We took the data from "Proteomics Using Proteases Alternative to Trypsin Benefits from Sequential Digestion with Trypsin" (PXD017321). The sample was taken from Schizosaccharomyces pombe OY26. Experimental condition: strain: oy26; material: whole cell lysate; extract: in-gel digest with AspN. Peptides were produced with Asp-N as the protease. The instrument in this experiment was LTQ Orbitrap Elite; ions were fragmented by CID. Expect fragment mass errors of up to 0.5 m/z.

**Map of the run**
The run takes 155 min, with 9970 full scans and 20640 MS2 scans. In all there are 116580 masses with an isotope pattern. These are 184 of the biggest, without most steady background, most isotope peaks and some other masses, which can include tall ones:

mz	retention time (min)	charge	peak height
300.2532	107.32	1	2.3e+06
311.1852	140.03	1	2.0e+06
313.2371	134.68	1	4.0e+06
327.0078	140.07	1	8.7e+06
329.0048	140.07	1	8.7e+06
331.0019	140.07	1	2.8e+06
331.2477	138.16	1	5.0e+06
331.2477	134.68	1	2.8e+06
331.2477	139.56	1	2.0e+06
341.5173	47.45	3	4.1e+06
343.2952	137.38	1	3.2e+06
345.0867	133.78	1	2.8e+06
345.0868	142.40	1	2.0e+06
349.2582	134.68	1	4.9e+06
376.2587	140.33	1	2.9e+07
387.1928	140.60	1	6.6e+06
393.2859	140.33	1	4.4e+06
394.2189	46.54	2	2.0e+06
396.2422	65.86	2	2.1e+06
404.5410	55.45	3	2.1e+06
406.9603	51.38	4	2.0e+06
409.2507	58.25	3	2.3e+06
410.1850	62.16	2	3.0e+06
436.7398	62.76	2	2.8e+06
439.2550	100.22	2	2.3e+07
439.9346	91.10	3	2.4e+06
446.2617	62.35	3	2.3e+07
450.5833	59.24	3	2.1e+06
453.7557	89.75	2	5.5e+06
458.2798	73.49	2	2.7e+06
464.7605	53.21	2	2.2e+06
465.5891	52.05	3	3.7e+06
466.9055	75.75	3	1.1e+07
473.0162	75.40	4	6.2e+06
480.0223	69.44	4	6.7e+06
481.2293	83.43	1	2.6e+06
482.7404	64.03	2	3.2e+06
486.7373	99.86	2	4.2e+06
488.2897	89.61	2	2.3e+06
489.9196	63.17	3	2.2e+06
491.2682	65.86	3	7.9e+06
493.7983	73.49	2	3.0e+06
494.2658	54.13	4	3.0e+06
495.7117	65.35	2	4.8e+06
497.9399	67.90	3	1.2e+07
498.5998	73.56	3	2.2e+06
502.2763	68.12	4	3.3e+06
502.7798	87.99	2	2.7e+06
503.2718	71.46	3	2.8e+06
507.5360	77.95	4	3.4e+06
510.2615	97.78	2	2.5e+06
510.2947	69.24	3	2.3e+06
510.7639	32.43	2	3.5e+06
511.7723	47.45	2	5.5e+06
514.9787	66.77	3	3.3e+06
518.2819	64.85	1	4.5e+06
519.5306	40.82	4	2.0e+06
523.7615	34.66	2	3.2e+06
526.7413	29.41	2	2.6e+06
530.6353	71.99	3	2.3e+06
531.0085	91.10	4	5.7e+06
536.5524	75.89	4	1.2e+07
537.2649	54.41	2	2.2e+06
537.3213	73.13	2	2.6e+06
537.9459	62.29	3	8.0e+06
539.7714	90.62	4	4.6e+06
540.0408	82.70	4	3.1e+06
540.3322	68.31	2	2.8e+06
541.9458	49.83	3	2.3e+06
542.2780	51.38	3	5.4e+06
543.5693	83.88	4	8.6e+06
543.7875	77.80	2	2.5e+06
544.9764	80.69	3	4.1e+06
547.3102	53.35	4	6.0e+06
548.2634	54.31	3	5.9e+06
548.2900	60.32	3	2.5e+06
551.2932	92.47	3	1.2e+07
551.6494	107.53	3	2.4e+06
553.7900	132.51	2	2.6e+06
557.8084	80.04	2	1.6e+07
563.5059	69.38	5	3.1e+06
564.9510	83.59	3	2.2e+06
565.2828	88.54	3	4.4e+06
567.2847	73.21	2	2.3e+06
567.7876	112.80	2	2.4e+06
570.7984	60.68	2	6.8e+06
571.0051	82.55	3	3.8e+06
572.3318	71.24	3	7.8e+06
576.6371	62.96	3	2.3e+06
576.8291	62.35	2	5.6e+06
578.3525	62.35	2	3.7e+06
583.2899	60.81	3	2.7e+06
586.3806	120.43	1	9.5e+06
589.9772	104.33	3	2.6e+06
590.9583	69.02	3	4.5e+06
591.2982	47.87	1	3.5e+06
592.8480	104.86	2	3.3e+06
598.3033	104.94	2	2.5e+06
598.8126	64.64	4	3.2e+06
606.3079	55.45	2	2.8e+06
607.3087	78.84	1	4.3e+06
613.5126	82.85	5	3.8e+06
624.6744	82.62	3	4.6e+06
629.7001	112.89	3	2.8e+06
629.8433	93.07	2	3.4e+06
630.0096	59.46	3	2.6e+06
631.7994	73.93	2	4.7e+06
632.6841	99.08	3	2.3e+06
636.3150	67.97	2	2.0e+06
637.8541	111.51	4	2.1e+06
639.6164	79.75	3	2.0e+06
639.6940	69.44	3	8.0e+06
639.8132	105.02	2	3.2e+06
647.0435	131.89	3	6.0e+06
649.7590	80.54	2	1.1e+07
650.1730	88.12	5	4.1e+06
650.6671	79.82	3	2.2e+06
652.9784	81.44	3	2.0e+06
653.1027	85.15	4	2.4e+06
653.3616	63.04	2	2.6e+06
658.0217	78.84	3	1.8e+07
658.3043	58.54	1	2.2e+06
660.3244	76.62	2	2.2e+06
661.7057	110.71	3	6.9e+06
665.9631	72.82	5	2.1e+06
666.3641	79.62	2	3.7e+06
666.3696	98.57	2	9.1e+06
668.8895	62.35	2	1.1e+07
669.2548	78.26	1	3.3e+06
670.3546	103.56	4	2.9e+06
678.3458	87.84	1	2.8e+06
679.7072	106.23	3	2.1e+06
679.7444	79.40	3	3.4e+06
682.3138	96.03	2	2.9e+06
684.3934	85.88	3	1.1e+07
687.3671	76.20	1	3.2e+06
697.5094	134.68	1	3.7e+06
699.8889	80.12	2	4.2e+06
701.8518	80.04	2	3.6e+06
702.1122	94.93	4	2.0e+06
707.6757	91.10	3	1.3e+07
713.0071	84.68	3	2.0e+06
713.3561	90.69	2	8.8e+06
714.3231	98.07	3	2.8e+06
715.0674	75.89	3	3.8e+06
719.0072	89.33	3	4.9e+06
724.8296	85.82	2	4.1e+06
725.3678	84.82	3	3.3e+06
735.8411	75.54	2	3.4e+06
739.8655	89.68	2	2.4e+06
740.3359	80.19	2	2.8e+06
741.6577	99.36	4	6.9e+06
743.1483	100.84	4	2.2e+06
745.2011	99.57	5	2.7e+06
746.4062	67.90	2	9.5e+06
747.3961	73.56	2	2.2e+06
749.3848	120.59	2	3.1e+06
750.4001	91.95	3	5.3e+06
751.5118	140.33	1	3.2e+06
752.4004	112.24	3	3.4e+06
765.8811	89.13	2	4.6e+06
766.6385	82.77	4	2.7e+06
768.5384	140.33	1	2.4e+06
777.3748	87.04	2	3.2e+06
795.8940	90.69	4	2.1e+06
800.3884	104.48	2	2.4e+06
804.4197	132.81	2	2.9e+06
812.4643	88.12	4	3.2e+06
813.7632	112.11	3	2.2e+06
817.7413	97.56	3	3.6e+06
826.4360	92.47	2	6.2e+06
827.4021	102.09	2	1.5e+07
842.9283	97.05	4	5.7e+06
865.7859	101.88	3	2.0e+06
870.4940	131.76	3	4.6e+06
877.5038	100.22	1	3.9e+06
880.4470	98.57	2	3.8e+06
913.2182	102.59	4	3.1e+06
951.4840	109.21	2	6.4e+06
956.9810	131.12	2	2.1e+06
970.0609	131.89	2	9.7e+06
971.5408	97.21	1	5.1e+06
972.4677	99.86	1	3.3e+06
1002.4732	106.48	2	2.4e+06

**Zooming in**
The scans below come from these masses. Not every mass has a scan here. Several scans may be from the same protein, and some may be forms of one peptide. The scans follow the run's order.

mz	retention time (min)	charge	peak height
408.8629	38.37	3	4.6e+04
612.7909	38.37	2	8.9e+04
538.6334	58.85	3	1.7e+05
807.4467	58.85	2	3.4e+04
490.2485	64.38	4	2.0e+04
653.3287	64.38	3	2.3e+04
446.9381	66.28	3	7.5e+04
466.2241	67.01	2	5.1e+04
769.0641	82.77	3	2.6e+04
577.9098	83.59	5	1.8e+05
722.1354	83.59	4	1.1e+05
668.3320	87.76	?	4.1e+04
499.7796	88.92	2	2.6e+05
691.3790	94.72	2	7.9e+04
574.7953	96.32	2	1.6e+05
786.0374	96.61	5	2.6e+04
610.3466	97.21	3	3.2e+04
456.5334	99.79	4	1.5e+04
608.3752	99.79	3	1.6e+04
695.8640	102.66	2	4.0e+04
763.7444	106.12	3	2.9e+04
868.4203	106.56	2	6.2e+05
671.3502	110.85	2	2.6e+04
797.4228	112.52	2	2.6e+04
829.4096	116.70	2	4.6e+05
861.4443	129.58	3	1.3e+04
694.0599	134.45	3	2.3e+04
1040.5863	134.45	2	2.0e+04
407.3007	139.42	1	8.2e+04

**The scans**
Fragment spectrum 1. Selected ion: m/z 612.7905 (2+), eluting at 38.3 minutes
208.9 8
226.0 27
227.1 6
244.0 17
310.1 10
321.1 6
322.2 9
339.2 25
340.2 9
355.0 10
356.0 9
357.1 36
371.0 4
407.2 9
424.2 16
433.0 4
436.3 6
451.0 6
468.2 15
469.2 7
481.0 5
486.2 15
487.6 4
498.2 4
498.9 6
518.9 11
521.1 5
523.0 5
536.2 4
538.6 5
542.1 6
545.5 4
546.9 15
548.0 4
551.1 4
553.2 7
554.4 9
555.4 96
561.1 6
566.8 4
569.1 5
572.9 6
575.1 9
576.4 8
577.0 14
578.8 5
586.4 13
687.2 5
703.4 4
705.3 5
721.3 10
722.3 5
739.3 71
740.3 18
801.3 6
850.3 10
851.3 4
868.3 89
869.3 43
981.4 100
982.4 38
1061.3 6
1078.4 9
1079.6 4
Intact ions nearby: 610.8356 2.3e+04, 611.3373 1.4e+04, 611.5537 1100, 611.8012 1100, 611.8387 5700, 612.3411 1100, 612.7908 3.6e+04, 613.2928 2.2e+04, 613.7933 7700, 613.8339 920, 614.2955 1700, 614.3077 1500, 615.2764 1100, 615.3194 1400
Putative peptide: DKLEEGENYK (confidence 0.99)
Labelled peaks: y8 at 981.4, y9(2+) at 555.4, y7 at 868.3, y6 at 739.3, y7+i at 869.3, y8+i at 982.4, b3 at 357.1, b2-18 at 226.0, b3-18 at 339.2, y6+i at 740.3, b2 at 244.0, y3 at 424.2, b4 at 486.2, b4-18 at 468.2, y6-18 at 721.3, y2 at 310.1, y7-18 at 850.3, b9 at 1078.4, y3-17 at 407.2, y4 at 553.2, b7 at 801.3, b9-17 at 1061.3, b9+i at 1079.6, y4-17 at 536.2

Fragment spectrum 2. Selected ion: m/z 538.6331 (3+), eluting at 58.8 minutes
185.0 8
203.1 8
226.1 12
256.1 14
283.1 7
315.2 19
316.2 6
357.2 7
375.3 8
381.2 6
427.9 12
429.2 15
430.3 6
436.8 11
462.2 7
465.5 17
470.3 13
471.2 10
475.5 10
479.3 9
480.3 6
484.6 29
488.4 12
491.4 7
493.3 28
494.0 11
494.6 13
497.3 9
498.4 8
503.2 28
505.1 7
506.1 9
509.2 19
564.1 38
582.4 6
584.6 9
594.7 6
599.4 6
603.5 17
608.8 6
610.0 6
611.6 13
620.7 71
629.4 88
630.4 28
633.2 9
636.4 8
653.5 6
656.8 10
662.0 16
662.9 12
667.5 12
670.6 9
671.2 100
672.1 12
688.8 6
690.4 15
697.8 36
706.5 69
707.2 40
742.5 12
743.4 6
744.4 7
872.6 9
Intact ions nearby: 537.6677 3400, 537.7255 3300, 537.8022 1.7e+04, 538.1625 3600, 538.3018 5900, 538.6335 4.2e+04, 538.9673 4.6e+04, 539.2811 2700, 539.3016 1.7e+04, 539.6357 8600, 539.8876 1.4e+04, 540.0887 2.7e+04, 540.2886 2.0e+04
Putative peptide: DSATLKQQLTVNPKA (confidence 0.99)
Labelled peaks: y12(2+) at 671.2, y6 at 629.4, y11(2+) at 620.7, y13(2+) at 706.5, y10(2+) at 564.1, b9(2+) at 493.3, y6+i at 630.4, y3 at 315.2, b14(3+) at 509.2, y4 at 429.2, b3-18 at 256.1, b5-18 at 470.3, b5 at 488.4, y7 at 742.5, b8(2+) at 436.8, b8 at 872.6, b4 at 375.3, b2 at 203.1, b2-18 at 185.0, b4-18 at 357.2, b7 at 744.4, y7+i at 743.4, y4+i at 430.3, b6-17 at 599.4

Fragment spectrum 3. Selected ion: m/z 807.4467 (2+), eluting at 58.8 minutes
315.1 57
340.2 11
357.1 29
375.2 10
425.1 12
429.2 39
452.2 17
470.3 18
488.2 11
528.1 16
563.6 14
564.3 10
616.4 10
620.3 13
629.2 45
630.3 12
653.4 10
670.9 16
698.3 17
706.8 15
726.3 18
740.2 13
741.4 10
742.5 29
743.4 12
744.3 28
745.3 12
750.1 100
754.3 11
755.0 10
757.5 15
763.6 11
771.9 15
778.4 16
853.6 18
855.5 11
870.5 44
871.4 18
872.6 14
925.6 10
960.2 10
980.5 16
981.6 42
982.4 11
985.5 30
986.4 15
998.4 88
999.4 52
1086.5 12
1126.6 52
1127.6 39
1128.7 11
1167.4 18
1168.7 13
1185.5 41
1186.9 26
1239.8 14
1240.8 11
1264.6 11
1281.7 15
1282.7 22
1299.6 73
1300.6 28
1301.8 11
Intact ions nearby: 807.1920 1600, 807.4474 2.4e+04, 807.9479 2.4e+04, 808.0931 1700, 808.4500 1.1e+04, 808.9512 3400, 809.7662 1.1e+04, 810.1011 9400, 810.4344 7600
The same neutral mass as scan 2, at another charge and at about the same time. Recurring here: scan 2's b4, b5, b7, y3, y4, y6, y11(2+) and y12(2+).
Putative peptide: DSATLKQQLTVNPKA (confidence 0.99)
Labelled peaks: y14(2+) at 750.1, y9 at 998.4, b12 at 1299.6, y3 at 315.1, y10 at 1126.6, y9+i at 999.4, y6 at 629.2, y8 at 870.5, b11 at 1185.5, y10+i at 1127.6, y4 at 429.2, b9 at 985.5, b4-18 at 357.1, b7 at 744.3, b12+i at 1300.6, b12-17 at 1282.7, b7-18 at 726.3, y8+i at 871.4, y12(2+) at 670.9, y5 at 528.1, y9-18 at 980.5, b9+i at 986.4, b12-18 at 1281.7, y11 at 1239.8, y11(2+) at 620.3, b7+i at 745.3, y6+i at 630.3, b10 at 1086.5, b5 at 488.2, y11+i at 1240.8, b4 at 375.2, b6 at 616.4

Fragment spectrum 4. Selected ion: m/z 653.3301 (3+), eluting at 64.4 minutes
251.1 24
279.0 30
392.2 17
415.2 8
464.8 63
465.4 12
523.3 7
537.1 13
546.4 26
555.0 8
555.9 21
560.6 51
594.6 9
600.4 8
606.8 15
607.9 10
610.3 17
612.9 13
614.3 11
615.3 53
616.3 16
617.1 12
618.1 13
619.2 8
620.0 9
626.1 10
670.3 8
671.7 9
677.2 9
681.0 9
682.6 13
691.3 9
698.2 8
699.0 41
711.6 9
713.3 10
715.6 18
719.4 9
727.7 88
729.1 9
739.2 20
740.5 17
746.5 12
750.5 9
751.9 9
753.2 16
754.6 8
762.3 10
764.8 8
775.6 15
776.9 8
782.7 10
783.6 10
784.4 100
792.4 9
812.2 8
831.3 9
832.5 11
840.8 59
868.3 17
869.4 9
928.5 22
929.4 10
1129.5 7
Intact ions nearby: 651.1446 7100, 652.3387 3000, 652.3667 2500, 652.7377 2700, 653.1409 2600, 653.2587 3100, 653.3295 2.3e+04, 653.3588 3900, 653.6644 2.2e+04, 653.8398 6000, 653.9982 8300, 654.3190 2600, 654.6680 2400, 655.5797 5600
Putative peptide: DYLITKDKLEEGENYK (confidence 0.99)
Labelled peaks: y13(2+) at 784.4, y12(2+) at 727.7, y14(2+) at 840.8, y15(3+) at 615.3, y14(3+) at 560.6, b2 at 279.0, a2 at 251.1, y6 at 739.2, b3 at 392.2, y7 at 868.3, y5 at 610.3, y10(2+) at 612.9, b7-18 at 831.3, y7+i at 869.4

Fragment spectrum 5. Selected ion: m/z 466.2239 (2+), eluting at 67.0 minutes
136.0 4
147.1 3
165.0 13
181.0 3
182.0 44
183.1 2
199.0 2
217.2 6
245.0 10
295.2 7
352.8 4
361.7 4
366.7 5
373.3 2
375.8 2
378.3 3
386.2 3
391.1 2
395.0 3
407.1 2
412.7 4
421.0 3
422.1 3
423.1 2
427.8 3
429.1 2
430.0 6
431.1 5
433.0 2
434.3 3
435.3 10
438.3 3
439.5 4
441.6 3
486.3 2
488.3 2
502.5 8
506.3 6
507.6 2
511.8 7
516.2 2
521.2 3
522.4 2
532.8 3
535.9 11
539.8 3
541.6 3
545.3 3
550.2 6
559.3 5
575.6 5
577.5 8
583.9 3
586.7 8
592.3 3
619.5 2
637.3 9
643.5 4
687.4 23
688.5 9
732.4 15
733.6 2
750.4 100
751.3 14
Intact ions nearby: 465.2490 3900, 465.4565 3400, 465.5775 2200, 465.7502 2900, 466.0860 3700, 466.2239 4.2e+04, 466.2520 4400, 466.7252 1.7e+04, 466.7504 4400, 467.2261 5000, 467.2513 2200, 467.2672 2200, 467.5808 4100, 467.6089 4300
Putative peptide: DEKYTLY (confidence 0.99)
Labelled peaks: b6 at 750.4, y1 at 182.0, y5 at 687.4, b6-18 at 732.4, b6+i at 751.3, y1-17 at 165.0, b2 at 245.0, b5 at 637.3, y5+i at 688.5, y2 at 295.2, y4 at 559.3, immonium Y at 136.0, b3 at 373.3, b6-18+i at 733.6

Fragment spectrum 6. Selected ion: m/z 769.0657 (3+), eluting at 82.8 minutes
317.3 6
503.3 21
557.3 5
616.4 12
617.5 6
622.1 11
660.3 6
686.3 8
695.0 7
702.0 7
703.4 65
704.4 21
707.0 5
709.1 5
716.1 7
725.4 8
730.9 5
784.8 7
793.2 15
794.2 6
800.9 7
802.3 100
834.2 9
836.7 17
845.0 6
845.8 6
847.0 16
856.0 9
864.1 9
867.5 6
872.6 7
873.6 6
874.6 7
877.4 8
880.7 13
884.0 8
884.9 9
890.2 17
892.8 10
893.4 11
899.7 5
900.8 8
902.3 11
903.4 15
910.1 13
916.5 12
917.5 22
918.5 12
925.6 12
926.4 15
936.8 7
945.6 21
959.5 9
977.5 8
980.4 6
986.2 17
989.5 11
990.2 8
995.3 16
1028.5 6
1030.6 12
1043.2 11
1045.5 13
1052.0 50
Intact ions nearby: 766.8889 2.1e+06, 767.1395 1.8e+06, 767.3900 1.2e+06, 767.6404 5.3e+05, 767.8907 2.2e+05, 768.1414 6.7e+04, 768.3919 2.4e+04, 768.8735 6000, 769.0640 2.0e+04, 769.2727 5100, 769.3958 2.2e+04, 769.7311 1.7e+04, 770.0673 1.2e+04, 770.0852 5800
Putative peptide: DTLSKDQELTEENVSISVIGK (confidence 0.99)
Labelled peaks: y8 or b14(2+) at 802.3, y7 at 703.4, b19(2+) at 1052.0, b8 at 917.5, y5 at 503.3, y7+i at 704.4, b18(2+) at 995.3, y10 at 1045.5, b9 at 1030.6, y6 at 616.4, y9 at 916.5, b8+i at 918.5, b16(2+) at 902.3, y13(2+) at 695.0, b6 at 660.3, y3 at 317.3, y10-17 at 1028.5, y6+i at 617.5, b10-18(2+) at 557.3

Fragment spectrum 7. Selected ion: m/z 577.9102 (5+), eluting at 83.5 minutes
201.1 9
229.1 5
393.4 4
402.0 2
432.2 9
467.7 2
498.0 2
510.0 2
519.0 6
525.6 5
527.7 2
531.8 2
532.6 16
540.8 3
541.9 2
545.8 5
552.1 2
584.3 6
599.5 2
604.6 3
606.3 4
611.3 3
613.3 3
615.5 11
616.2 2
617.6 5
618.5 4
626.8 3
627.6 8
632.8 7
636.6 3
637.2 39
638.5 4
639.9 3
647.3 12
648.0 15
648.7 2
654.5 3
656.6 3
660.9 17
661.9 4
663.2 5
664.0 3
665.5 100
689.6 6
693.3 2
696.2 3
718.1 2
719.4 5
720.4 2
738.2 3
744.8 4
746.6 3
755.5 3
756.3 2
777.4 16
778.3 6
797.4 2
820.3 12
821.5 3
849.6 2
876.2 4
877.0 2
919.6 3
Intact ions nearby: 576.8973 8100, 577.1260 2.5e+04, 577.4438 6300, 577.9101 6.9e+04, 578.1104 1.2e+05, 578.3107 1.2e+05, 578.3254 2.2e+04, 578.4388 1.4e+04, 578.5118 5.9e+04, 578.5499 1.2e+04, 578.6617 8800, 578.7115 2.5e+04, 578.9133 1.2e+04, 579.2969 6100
Putative peptide: DLLSKVNEHVLKSEPFTKTYYFAR (confidence 0.99)
Labelled peaks: y19(3+) or b20(3+) at 777.4, y6 at 820.3, y10(2+) at 647.3, a2 at 201.1, y5 at 719.4, y3 at 393.4, y6+i at 821.5, y5+i at 720.4

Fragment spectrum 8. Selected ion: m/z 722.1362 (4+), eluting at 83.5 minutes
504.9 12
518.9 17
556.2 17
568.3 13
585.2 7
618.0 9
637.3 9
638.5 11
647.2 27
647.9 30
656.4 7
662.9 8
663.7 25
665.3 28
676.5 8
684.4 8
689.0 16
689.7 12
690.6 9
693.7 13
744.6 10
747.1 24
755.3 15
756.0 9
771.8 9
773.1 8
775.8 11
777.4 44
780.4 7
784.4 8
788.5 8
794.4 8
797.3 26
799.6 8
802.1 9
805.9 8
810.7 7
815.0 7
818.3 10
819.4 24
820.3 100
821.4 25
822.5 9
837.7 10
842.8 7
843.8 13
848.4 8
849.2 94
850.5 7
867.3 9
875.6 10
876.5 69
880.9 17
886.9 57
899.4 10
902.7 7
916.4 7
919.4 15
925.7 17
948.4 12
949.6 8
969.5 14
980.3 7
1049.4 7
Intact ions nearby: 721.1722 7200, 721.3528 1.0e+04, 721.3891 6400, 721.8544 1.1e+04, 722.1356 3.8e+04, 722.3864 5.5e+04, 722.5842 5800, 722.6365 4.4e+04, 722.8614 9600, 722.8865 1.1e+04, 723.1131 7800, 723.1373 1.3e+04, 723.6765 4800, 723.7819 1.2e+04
Putative peptide: DLLSKVNEHVLKSEPFTKTYYFAR (confidence 0.99)
Labelled peaks: y6 at 820.3, y21(3+) at 849.2, y22(3+) at 886.9, y19(3+) or b20(3+) at 777.4, b14(2+) at 797.3, y6+i at 821.4, y13(2+) at 819.4, y4 at 556.2, y15(2+) at 925.7, b9(2+) at 518.9, b12(2+) at 689.0, y12(2+) at 755.3, b17(2+) at 969.5, b10(2+) at 568.3, y7 at 948.4, b8 at 899.4, b6 at 656.4

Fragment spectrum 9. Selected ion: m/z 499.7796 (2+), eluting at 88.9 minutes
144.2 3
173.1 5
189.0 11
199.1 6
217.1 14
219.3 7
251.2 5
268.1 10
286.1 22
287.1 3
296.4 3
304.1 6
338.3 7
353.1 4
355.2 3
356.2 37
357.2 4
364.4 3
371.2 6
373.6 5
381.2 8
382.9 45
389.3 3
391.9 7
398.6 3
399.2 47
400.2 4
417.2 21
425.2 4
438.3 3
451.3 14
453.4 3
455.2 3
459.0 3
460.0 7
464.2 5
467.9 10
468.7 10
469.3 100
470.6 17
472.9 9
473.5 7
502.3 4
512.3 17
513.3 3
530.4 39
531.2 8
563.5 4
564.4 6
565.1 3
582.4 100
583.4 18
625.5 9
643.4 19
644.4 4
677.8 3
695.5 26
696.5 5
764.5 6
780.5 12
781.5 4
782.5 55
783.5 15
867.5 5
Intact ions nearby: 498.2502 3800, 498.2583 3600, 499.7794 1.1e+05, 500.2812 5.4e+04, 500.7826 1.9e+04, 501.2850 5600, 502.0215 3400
Putative peptide: DTSLIIHSL (confidence 0.99)
Labelled peaks: y5 at 582.4, y4 at 469.3, y7 at 782.5, b4-18 at 399.2, y7-18(2+) at 382.9, b5 at 530.4, y3 at 356.2, y6 at 695.5, b3-18 at 286.1, b4 at 417.2, b6 at 643.4, y5+i at 583.4, b5-18 at 512.3, y7+i at 783.5, y4-18 at 451.3, b2 at 217.1, b7 at 780.5, a2 at 189.0, b6-18 at 625.5, b5+i at 531.2, y2 at 219.3, y7(2+) at 391.9, y3-18 at 338.3, y5-18 at 564.4, y7-18 at 764.5, b2-18 at 199.1, b3 at 304.1, b8 at 867.5, y6+i at 696.5, b6+i at 644.4, a5 at 502.3, y3+i at 357.2, b4-18+i at 400.2, b7+i at 781.5, b5-18+i at 513.3, a4 at 389.3

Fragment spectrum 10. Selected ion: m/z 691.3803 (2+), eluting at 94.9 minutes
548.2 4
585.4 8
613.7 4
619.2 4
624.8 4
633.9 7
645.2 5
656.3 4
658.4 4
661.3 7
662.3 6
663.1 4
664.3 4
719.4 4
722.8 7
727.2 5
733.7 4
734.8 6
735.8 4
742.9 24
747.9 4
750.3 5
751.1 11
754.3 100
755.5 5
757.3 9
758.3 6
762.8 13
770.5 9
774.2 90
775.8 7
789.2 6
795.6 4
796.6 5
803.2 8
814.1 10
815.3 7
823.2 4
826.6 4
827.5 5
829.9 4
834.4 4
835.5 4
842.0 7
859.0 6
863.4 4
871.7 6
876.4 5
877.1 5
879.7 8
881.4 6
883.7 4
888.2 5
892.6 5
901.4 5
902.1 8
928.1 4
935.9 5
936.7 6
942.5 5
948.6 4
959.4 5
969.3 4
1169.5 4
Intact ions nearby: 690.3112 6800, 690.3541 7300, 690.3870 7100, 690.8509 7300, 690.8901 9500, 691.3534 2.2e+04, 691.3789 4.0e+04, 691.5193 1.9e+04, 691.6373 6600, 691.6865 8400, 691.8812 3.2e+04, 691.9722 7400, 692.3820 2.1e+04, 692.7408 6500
Putative peptide: DPPLGQIIGIC[+57.0215]AK (confidence 0.99)
Labelled peaks: y7 at 774.2, y7-17 at 757.3, y11(2+) at 585.4, y9 at 959.4, y5 at 548.2, b8 at 834.4, y11 at 1169.5

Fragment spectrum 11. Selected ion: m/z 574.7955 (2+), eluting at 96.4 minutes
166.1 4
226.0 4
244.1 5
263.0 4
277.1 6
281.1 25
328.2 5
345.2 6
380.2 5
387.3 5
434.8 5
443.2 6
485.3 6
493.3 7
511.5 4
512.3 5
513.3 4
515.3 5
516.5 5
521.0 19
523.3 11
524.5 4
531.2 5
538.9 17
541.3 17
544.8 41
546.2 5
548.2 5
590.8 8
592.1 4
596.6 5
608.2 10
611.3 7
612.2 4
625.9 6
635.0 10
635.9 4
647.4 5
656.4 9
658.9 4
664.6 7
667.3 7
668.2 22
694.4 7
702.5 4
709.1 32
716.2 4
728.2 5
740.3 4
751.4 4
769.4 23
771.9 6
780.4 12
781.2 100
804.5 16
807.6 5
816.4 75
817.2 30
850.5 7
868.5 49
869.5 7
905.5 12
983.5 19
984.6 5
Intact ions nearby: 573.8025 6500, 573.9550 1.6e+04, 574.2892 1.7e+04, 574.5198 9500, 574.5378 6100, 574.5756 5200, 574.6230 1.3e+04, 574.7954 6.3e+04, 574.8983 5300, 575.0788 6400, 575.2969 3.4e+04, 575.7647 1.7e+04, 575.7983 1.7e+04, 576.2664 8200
Putative peptide: DKTPVDLVDF (confidence 0.99)
Labelled peaks: b8 at 868.5, y2 at 281.1, b7 at 769.4, b9 at 983.5, b5 at 541.3, y7 at 804.5, y8 at 905.5, b5-18 at 523.3, y5 at 608.2, b6 at 656.4, b8-18 at 850.5, b8+i at 869.5, y4 at 493.3, b3 at 345.2, b2 at 244.1, y3 at 380.2, b3-17 at 328.2, b9+i at 984.6, y1 at 166.1, b7-18 at 751.4, b5-18+i at 524.5

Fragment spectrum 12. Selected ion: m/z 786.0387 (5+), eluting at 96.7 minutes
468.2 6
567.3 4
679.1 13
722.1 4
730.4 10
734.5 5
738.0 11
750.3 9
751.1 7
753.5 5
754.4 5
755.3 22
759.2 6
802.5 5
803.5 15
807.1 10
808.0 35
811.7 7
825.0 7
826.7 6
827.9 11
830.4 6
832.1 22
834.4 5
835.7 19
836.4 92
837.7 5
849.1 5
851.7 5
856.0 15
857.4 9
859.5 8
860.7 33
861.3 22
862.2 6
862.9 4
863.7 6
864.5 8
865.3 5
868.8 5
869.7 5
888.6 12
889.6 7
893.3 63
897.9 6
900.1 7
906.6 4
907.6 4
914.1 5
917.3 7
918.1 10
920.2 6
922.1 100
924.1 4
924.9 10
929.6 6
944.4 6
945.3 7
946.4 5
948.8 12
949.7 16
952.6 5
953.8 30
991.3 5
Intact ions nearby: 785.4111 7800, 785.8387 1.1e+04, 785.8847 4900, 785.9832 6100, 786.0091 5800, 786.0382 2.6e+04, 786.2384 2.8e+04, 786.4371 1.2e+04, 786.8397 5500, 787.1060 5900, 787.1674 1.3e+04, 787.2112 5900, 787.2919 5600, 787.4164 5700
Putative peptide: unknown

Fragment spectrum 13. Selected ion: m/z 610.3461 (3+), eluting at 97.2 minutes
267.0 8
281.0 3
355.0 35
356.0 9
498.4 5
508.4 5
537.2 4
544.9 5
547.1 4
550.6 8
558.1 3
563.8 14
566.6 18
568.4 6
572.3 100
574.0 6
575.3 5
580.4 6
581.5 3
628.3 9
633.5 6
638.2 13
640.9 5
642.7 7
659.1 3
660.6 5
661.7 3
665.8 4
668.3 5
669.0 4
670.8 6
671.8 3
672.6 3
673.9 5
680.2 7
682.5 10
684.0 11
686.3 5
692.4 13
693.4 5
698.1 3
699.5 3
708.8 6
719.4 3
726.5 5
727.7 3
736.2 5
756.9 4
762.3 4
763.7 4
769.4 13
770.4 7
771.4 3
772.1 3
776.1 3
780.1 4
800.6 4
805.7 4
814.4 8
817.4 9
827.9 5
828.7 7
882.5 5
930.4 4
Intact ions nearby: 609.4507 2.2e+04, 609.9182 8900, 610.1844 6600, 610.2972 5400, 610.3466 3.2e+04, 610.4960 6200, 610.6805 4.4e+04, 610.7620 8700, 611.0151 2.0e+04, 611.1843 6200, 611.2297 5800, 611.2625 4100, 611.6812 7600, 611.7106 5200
Putative peptide: DSSREELILSALRALR (confidence 0.99)
Labelled peaks: y15(3+) at 572.3, y10(2+) at 563.8, y12(2+) at 692.4, y7-17 at 769.4, y6-17 at 682.5, y5 or y11(2+) at 628.3, b7 at 817.4, y14(2+) at 814.4, b5 at 575.3, b8 at 930.4, y6 at 699.5

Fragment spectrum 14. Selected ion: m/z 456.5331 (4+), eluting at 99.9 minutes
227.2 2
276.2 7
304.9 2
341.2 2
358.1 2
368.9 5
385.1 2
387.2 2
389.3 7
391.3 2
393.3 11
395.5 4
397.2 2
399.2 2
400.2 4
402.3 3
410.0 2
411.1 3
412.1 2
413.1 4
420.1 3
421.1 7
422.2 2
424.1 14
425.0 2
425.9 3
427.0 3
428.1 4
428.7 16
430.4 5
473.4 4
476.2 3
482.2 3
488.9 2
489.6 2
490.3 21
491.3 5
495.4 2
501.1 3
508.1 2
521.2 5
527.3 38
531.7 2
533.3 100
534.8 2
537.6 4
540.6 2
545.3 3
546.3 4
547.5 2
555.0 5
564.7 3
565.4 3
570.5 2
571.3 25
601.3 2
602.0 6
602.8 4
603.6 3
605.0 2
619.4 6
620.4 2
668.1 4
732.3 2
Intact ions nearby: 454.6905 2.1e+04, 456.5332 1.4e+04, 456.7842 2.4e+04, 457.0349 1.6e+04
Putative peptide: [+42.0106]-ALPKRIIKEIETLTR (confidence 0.99)
Labelled peaks: y13(3+) at 533.3, y13-18(3+) at 527.3, y4 at 490.3, y3 at 389.3, y2 at 276.2, y5 at 619.4, y4+i at 491.3, y5+i at 620.4

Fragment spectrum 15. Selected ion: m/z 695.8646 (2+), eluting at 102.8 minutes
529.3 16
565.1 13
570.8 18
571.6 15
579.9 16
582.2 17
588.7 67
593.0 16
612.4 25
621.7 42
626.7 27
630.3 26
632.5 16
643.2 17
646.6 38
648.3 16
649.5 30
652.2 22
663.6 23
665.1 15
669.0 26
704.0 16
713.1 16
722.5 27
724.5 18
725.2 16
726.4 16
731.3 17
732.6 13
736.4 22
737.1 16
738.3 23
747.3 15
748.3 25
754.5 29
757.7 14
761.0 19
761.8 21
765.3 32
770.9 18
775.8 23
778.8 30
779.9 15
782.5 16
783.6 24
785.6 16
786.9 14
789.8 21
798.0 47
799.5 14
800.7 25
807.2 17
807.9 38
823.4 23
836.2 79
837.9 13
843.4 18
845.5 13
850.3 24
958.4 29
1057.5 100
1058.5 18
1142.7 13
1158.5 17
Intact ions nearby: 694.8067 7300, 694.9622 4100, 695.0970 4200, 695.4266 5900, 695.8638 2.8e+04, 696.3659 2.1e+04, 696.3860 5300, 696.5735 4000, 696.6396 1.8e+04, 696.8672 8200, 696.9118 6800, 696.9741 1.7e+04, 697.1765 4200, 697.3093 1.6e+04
Putative peptide: DVPDRDFLVTTL (confidence 0.85)
Labelled peaks: b9 at 1057.5, y10(2+) at 588.7, b8 at 958.4, b9+i at 1058.5, b10 at 1158.5, b7 at 845.5

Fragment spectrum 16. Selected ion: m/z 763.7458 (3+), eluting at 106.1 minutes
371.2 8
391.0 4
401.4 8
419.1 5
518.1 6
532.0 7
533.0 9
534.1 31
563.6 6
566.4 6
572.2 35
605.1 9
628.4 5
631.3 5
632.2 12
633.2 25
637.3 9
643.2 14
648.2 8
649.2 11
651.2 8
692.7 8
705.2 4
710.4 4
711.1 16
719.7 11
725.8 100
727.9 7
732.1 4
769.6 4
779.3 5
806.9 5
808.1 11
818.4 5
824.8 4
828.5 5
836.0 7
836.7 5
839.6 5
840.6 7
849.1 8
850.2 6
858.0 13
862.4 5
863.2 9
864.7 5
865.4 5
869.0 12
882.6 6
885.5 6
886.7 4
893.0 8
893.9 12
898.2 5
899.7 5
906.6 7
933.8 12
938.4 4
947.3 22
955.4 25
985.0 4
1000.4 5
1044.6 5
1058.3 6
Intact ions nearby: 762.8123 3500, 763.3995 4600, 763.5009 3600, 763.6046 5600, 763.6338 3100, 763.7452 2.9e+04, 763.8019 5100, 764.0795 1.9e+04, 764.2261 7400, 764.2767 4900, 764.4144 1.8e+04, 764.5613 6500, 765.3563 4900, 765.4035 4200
Putative peptide: DTFPDSSREELILSALRALR (confidence 0.70)
Labelled peaks: y19(3+) at 725.8, y15(3+) at 572.2, y15(2+) at 858.0, y12(2+) at 692.7

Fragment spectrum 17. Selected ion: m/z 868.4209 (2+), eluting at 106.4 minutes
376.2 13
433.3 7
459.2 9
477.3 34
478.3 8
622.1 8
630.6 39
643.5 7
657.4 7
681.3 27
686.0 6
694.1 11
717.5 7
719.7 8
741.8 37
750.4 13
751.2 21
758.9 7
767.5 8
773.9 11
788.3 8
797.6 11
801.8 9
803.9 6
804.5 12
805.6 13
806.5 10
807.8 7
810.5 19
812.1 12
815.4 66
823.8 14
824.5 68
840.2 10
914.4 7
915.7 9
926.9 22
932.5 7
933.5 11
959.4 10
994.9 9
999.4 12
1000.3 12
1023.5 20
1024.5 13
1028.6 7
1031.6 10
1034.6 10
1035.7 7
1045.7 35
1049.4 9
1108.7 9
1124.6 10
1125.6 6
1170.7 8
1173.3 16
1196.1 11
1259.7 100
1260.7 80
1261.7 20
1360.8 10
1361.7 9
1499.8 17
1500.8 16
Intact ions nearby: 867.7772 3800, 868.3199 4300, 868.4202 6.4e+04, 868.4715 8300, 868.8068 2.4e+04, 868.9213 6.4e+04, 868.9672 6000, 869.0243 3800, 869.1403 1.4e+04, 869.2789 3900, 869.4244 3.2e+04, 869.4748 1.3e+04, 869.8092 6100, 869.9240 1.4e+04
Putative peptide: DFLTPQTEFHSPVFA (confidence 0.99)
Labelled peaks: y11 at 1259.7, y11+i at 1260.7, y11(2+) at 630.6, b4 at 477.3, b13 at 1499.8, b13+i at 1500.8, b3 at 376.2, b13(2+) at 750.4, y7 at 804.5, y8 at 933.5, y12 at 1360.8, y9 at 1034.6, y12+i at 1361.7, b4-18 at 459.2, b4+i at 478.3, y9+i at 1035.7, b8-18 at 914.4, y6 at 657.4, y4 at 433.3, b8 at 932.5

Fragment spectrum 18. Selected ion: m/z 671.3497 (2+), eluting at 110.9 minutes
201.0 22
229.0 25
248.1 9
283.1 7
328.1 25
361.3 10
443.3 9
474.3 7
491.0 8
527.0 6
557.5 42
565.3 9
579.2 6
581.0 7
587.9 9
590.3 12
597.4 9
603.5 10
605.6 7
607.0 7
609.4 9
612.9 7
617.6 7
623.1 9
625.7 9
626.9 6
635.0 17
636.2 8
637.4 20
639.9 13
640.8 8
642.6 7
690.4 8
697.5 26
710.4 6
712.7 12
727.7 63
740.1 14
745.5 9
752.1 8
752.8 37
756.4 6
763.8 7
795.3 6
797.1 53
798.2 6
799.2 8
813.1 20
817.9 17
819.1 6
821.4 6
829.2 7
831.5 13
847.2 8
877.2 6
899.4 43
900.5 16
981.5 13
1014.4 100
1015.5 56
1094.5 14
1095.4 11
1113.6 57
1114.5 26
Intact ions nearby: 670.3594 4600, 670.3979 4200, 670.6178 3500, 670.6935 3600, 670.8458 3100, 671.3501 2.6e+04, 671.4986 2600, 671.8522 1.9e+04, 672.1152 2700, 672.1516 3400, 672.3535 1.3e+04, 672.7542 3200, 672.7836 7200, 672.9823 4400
Putative peptide: DLVDFDYLITK (confidence 0.99)
Labelled peaks: y8 at 1014.4, y9 at 1113.6, y8+i at 1015.5, y7 at 899.4, y9(2+) at 557.5, y9+i at 1114.5, b3 at 328.1, b2 at 229.0, a2 at 201.0, y5 at 637.4, y7+i at 900.5, b9 at 1094.5, b8 at 981.5, b5 at 590.3, b9+i at 1095.4, y3 at 361.3, y2 at 248.1, b4 at 443.3, y4 at 474.3

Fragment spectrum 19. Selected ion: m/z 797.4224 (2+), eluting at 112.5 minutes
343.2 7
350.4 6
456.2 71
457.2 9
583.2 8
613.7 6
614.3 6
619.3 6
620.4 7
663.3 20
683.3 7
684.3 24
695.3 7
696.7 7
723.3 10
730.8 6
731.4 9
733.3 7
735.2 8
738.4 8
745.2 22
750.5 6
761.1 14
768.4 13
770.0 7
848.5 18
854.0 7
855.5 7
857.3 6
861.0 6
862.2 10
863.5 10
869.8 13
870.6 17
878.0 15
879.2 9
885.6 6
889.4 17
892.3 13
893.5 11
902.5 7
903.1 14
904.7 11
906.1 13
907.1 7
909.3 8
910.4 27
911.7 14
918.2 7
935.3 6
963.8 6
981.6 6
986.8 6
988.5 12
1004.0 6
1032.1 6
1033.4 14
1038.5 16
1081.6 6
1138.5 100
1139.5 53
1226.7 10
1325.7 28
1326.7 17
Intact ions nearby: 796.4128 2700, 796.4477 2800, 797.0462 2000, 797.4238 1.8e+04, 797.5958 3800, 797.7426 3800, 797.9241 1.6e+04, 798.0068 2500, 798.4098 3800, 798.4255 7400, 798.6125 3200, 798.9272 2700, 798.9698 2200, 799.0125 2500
Putative peptide: DKIVPMLLQGMVYS (confidence 0.99)
Labelled peaks: y10 at 1138.5, b4 at 456.2, y10+i at 1139.5, b12 at 1325.7, y8 or b8 at 910.4, b6 or y6 at 684.3, b12(2+) at 663.3, b12+i at 1326.7, b9 at 1038.5, b11 at 1226.7, b4+i at 457.2

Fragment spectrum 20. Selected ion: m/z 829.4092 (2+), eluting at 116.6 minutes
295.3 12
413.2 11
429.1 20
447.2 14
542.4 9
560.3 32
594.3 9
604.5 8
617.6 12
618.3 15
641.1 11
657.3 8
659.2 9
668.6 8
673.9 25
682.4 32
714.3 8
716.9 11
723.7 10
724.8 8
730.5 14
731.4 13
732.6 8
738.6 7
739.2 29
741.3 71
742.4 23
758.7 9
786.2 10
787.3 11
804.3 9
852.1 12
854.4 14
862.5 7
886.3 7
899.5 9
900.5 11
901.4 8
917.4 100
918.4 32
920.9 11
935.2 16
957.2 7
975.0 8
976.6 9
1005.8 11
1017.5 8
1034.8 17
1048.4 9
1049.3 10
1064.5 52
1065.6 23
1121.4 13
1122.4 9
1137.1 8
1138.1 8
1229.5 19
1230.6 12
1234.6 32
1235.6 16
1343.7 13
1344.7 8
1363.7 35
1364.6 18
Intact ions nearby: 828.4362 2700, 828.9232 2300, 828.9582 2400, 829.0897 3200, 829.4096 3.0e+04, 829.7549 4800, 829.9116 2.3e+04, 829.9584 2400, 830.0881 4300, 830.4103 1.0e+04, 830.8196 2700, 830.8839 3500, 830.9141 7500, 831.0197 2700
Putative peptide: DAKNPDYIFGLELY (confidence 0.99)
Labelled peaks: b8 at 917.4, y6 at 741.3, b9 at 1064.5, b12 at 1363.7, b12(2+) at 682.4, b11 at 1234.6, b8+i at 918.4, b9+i at 1065.6, y6+i at 742.4, b4 at 429.1, y10 at 1229.5, b12+i at 1364.6, b11+i at 1235.6, y7 at 854.4, y11 at 1343.7, b10 at 1121.4, y10+i at 1230.6, y2 at 295.3, b7-17 at 787.3, b6 at 641.1, b7 at 804.3, b10+i at 1122.4, b8-18 at 899.5, y5 at 594.3, y8 at 1017.5, y11+i at 1344.7

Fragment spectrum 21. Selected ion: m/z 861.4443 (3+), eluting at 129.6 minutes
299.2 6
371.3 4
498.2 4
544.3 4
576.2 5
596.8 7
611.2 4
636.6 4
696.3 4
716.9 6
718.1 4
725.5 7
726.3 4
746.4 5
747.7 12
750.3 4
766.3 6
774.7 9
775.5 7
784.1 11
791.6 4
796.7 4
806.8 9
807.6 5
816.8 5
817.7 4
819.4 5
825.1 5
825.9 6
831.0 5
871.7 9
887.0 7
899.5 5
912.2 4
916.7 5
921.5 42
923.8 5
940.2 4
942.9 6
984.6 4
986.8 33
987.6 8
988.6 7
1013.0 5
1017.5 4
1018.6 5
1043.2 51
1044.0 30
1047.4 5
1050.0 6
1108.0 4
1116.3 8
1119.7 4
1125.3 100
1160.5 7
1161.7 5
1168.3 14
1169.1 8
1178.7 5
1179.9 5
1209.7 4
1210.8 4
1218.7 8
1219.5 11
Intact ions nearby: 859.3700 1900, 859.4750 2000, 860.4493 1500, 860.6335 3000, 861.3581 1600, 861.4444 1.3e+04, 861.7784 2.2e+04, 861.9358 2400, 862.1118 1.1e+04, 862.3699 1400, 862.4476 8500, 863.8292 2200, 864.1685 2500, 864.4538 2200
Putative peptide: DVRPDKIAPSLGSIVEYMLYSTQ (confidence 0.90)
Labelled peaks: b19(2+) at 1043.2, b17(2+) at 921.5, b18(2+) at 986.8, b21(2+) at 1168.3, y21-18(3+) at 784.1, b15(2+) at 774.7, b22(2+) at 1218.7, b11(2+) at 596.8, y5 at 611.2, b3 at 371.3, y4 at 498.2, y8-17 at 1017.5

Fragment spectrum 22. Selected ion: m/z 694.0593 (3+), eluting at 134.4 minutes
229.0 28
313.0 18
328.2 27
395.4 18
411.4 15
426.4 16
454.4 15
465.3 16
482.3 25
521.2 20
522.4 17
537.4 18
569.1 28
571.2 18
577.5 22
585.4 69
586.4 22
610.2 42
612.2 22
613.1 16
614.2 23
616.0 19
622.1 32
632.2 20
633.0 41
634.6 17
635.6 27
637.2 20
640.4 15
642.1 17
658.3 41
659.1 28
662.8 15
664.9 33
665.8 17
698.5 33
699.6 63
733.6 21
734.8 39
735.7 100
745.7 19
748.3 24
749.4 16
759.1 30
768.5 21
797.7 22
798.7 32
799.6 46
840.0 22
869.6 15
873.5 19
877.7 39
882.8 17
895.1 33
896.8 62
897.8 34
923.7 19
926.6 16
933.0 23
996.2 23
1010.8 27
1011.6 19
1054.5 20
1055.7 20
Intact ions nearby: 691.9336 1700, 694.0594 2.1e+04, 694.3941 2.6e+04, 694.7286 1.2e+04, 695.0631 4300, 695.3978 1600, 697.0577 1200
Putative peptide: DLVSGIIQALGSQVSPLLAQA (confidence 0.99)
Labelled peaks: b6 at 585.4, y7 at 699.6, b18(2+) at 896.8, b13-18(2+) at 633.0, b15(2+) at 734.8, b7 at 698.5, y8 at 798.7, b12-18(2+) at 569.1, b3 at 328.2, b10 at 1010.8, b20(2+) at 996.2, b6+i at 586.4, b10+i at 1011.6, b13(2+) at 642.1, y9 at 926.6, b5-18 at 454.4

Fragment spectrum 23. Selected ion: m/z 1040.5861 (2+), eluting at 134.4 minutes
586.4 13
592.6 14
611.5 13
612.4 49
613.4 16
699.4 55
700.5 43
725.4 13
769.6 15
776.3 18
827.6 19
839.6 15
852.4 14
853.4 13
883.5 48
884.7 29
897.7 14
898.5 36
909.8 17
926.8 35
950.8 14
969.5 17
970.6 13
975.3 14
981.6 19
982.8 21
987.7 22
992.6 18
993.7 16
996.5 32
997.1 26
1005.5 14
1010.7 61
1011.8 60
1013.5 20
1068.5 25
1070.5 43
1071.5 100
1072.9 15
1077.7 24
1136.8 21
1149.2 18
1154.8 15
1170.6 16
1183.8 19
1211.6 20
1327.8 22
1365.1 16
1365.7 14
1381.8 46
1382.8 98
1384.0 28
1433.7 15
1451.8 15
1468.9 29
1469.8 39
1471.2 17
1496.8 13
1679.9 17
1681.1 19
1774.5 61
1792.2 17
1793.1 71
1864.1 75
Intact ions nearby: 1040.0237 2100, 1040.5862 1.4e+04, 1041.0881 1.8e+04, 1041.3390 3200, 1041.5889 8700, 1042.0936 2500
Putative peptide: DLVSGIIQALGSQVSPLLAQA (confidence 0.90)
Labelled peaks: y14 at 1382.8, b10 at 1010.7, y7 at 699.4, y6 at 612.4, b14 at 1381.8, y11 at 1070.5, y10-17 at 996.5, b15 at 1468.9, y14+i at 1384.0, y10 at 1013.5, y12 at 1183.8, b10-18 at 992.6, y6+i at 613.4, b15-17 at 1451.8, b12 at 1154.8, b9 at 897.7

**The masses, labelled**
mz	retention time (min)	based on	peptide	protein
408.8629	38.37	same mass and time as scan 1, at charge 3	DKLEEGENYK	gus1
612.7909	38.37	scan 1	DKLEEGENYK	gus1
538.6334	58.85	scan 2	DSATLKQQLTVNPKA	SPBC21B10.08c
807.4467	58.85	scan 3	DSATLKQQLTVNPKA	SPBC21B10.08c
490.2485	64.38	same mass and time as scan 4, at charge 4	DYLITKDKLEEGENYK	gus1
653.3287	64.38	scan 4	DYLITKDKLEEGENYK	gus1
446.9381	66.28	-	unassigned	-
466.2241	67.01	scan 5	DEKYTLY	SPAC6G10.04c
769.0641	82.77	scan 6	DTLSKDQELTEENVSISVIGK	SPAC6G10.04c
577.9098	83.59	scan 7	DLLSKVNEHVLKSEPFTKTYYFAR	SPBC21B10.08c
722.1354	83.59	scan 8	DLLSKVNEHVLKSEPFTKTYYFAR	SPBC21B10.08c
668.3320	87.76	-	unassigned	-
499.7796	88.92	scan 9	DTSLIIHSL	SPBC21B10.08c
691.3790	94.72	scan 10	DPPLGQIIGIC[+57.0215]AK	kap104
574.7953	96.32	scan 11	DKTPVDLVDF	gus1
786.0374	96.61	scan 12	unassigned	-
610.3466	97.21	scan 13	DSSREELILSALRALR	SPAC6G10.04c
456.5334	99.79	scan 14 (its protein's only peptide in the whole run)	[+42.0106]-ALPKRIIKEIETLTR	ubc13 (rests on one peptide)
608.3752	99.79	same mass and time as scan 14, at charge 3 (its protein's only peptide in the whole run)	[+42.0106]-ALPKRIIKEIETLTR	ubc13 (rests on one peptide)
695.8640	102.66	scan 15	DVPDRDFLVTTL	kap104
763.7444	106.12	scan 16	DTFPDSSREELILSALRALR (uncertain)	SPAC6G10.04c, if the peptide is right
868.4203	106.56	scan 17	DFLTPQTEFHSPVFA	gus1
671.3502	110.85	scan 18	DLVDFDYLITK	gus1
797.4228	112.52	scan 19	DKIVPMLLQGMVYS	kap104
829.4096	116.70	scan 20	DAKNPDYIFGLELY	SPBC21B10.08c
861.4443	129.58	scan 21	DVRPDKIAPSLGSIVEYMLYSTQ	kap104
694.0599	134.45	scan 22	DLVSGIIQALGSQVSPLLAQA	kap104
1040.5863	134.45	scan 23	DLVSGIIQALGSQVSPLLAQA	kap104
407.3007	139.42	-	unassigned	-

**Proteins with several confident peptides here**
- Scans 1, 4, 11, 17 and 18: 5 peptides of Probable glutamate--tRNA ligase, cytoplasmic (gus1, O13775). These scans cover residues 626-666 of its 716 residues.
- Scans 2, 3, 7, 8, 9 and 20: 4 peptides of Uncharacterized protein C21B10.08c (SPBC21B10.08c, P78833). These scans cover residues 26-63 and 130-153 of its 198 residues.
- Scans 5, 6 and 13: 3 peptides of Probable proteasome subunit alpha type-6 (SPAC6G10.04c, O14250). These scans cover residues 181-224 of its 272 residues. Scan 16 may belong here too.
- Scans 10, 15, 19, 21, 22 and 23: 5 peptides of Importin subunit beta-2 (kap104, O14089). These scans cover residues 248-270, 302-315 and 654-699 of its 910 residues.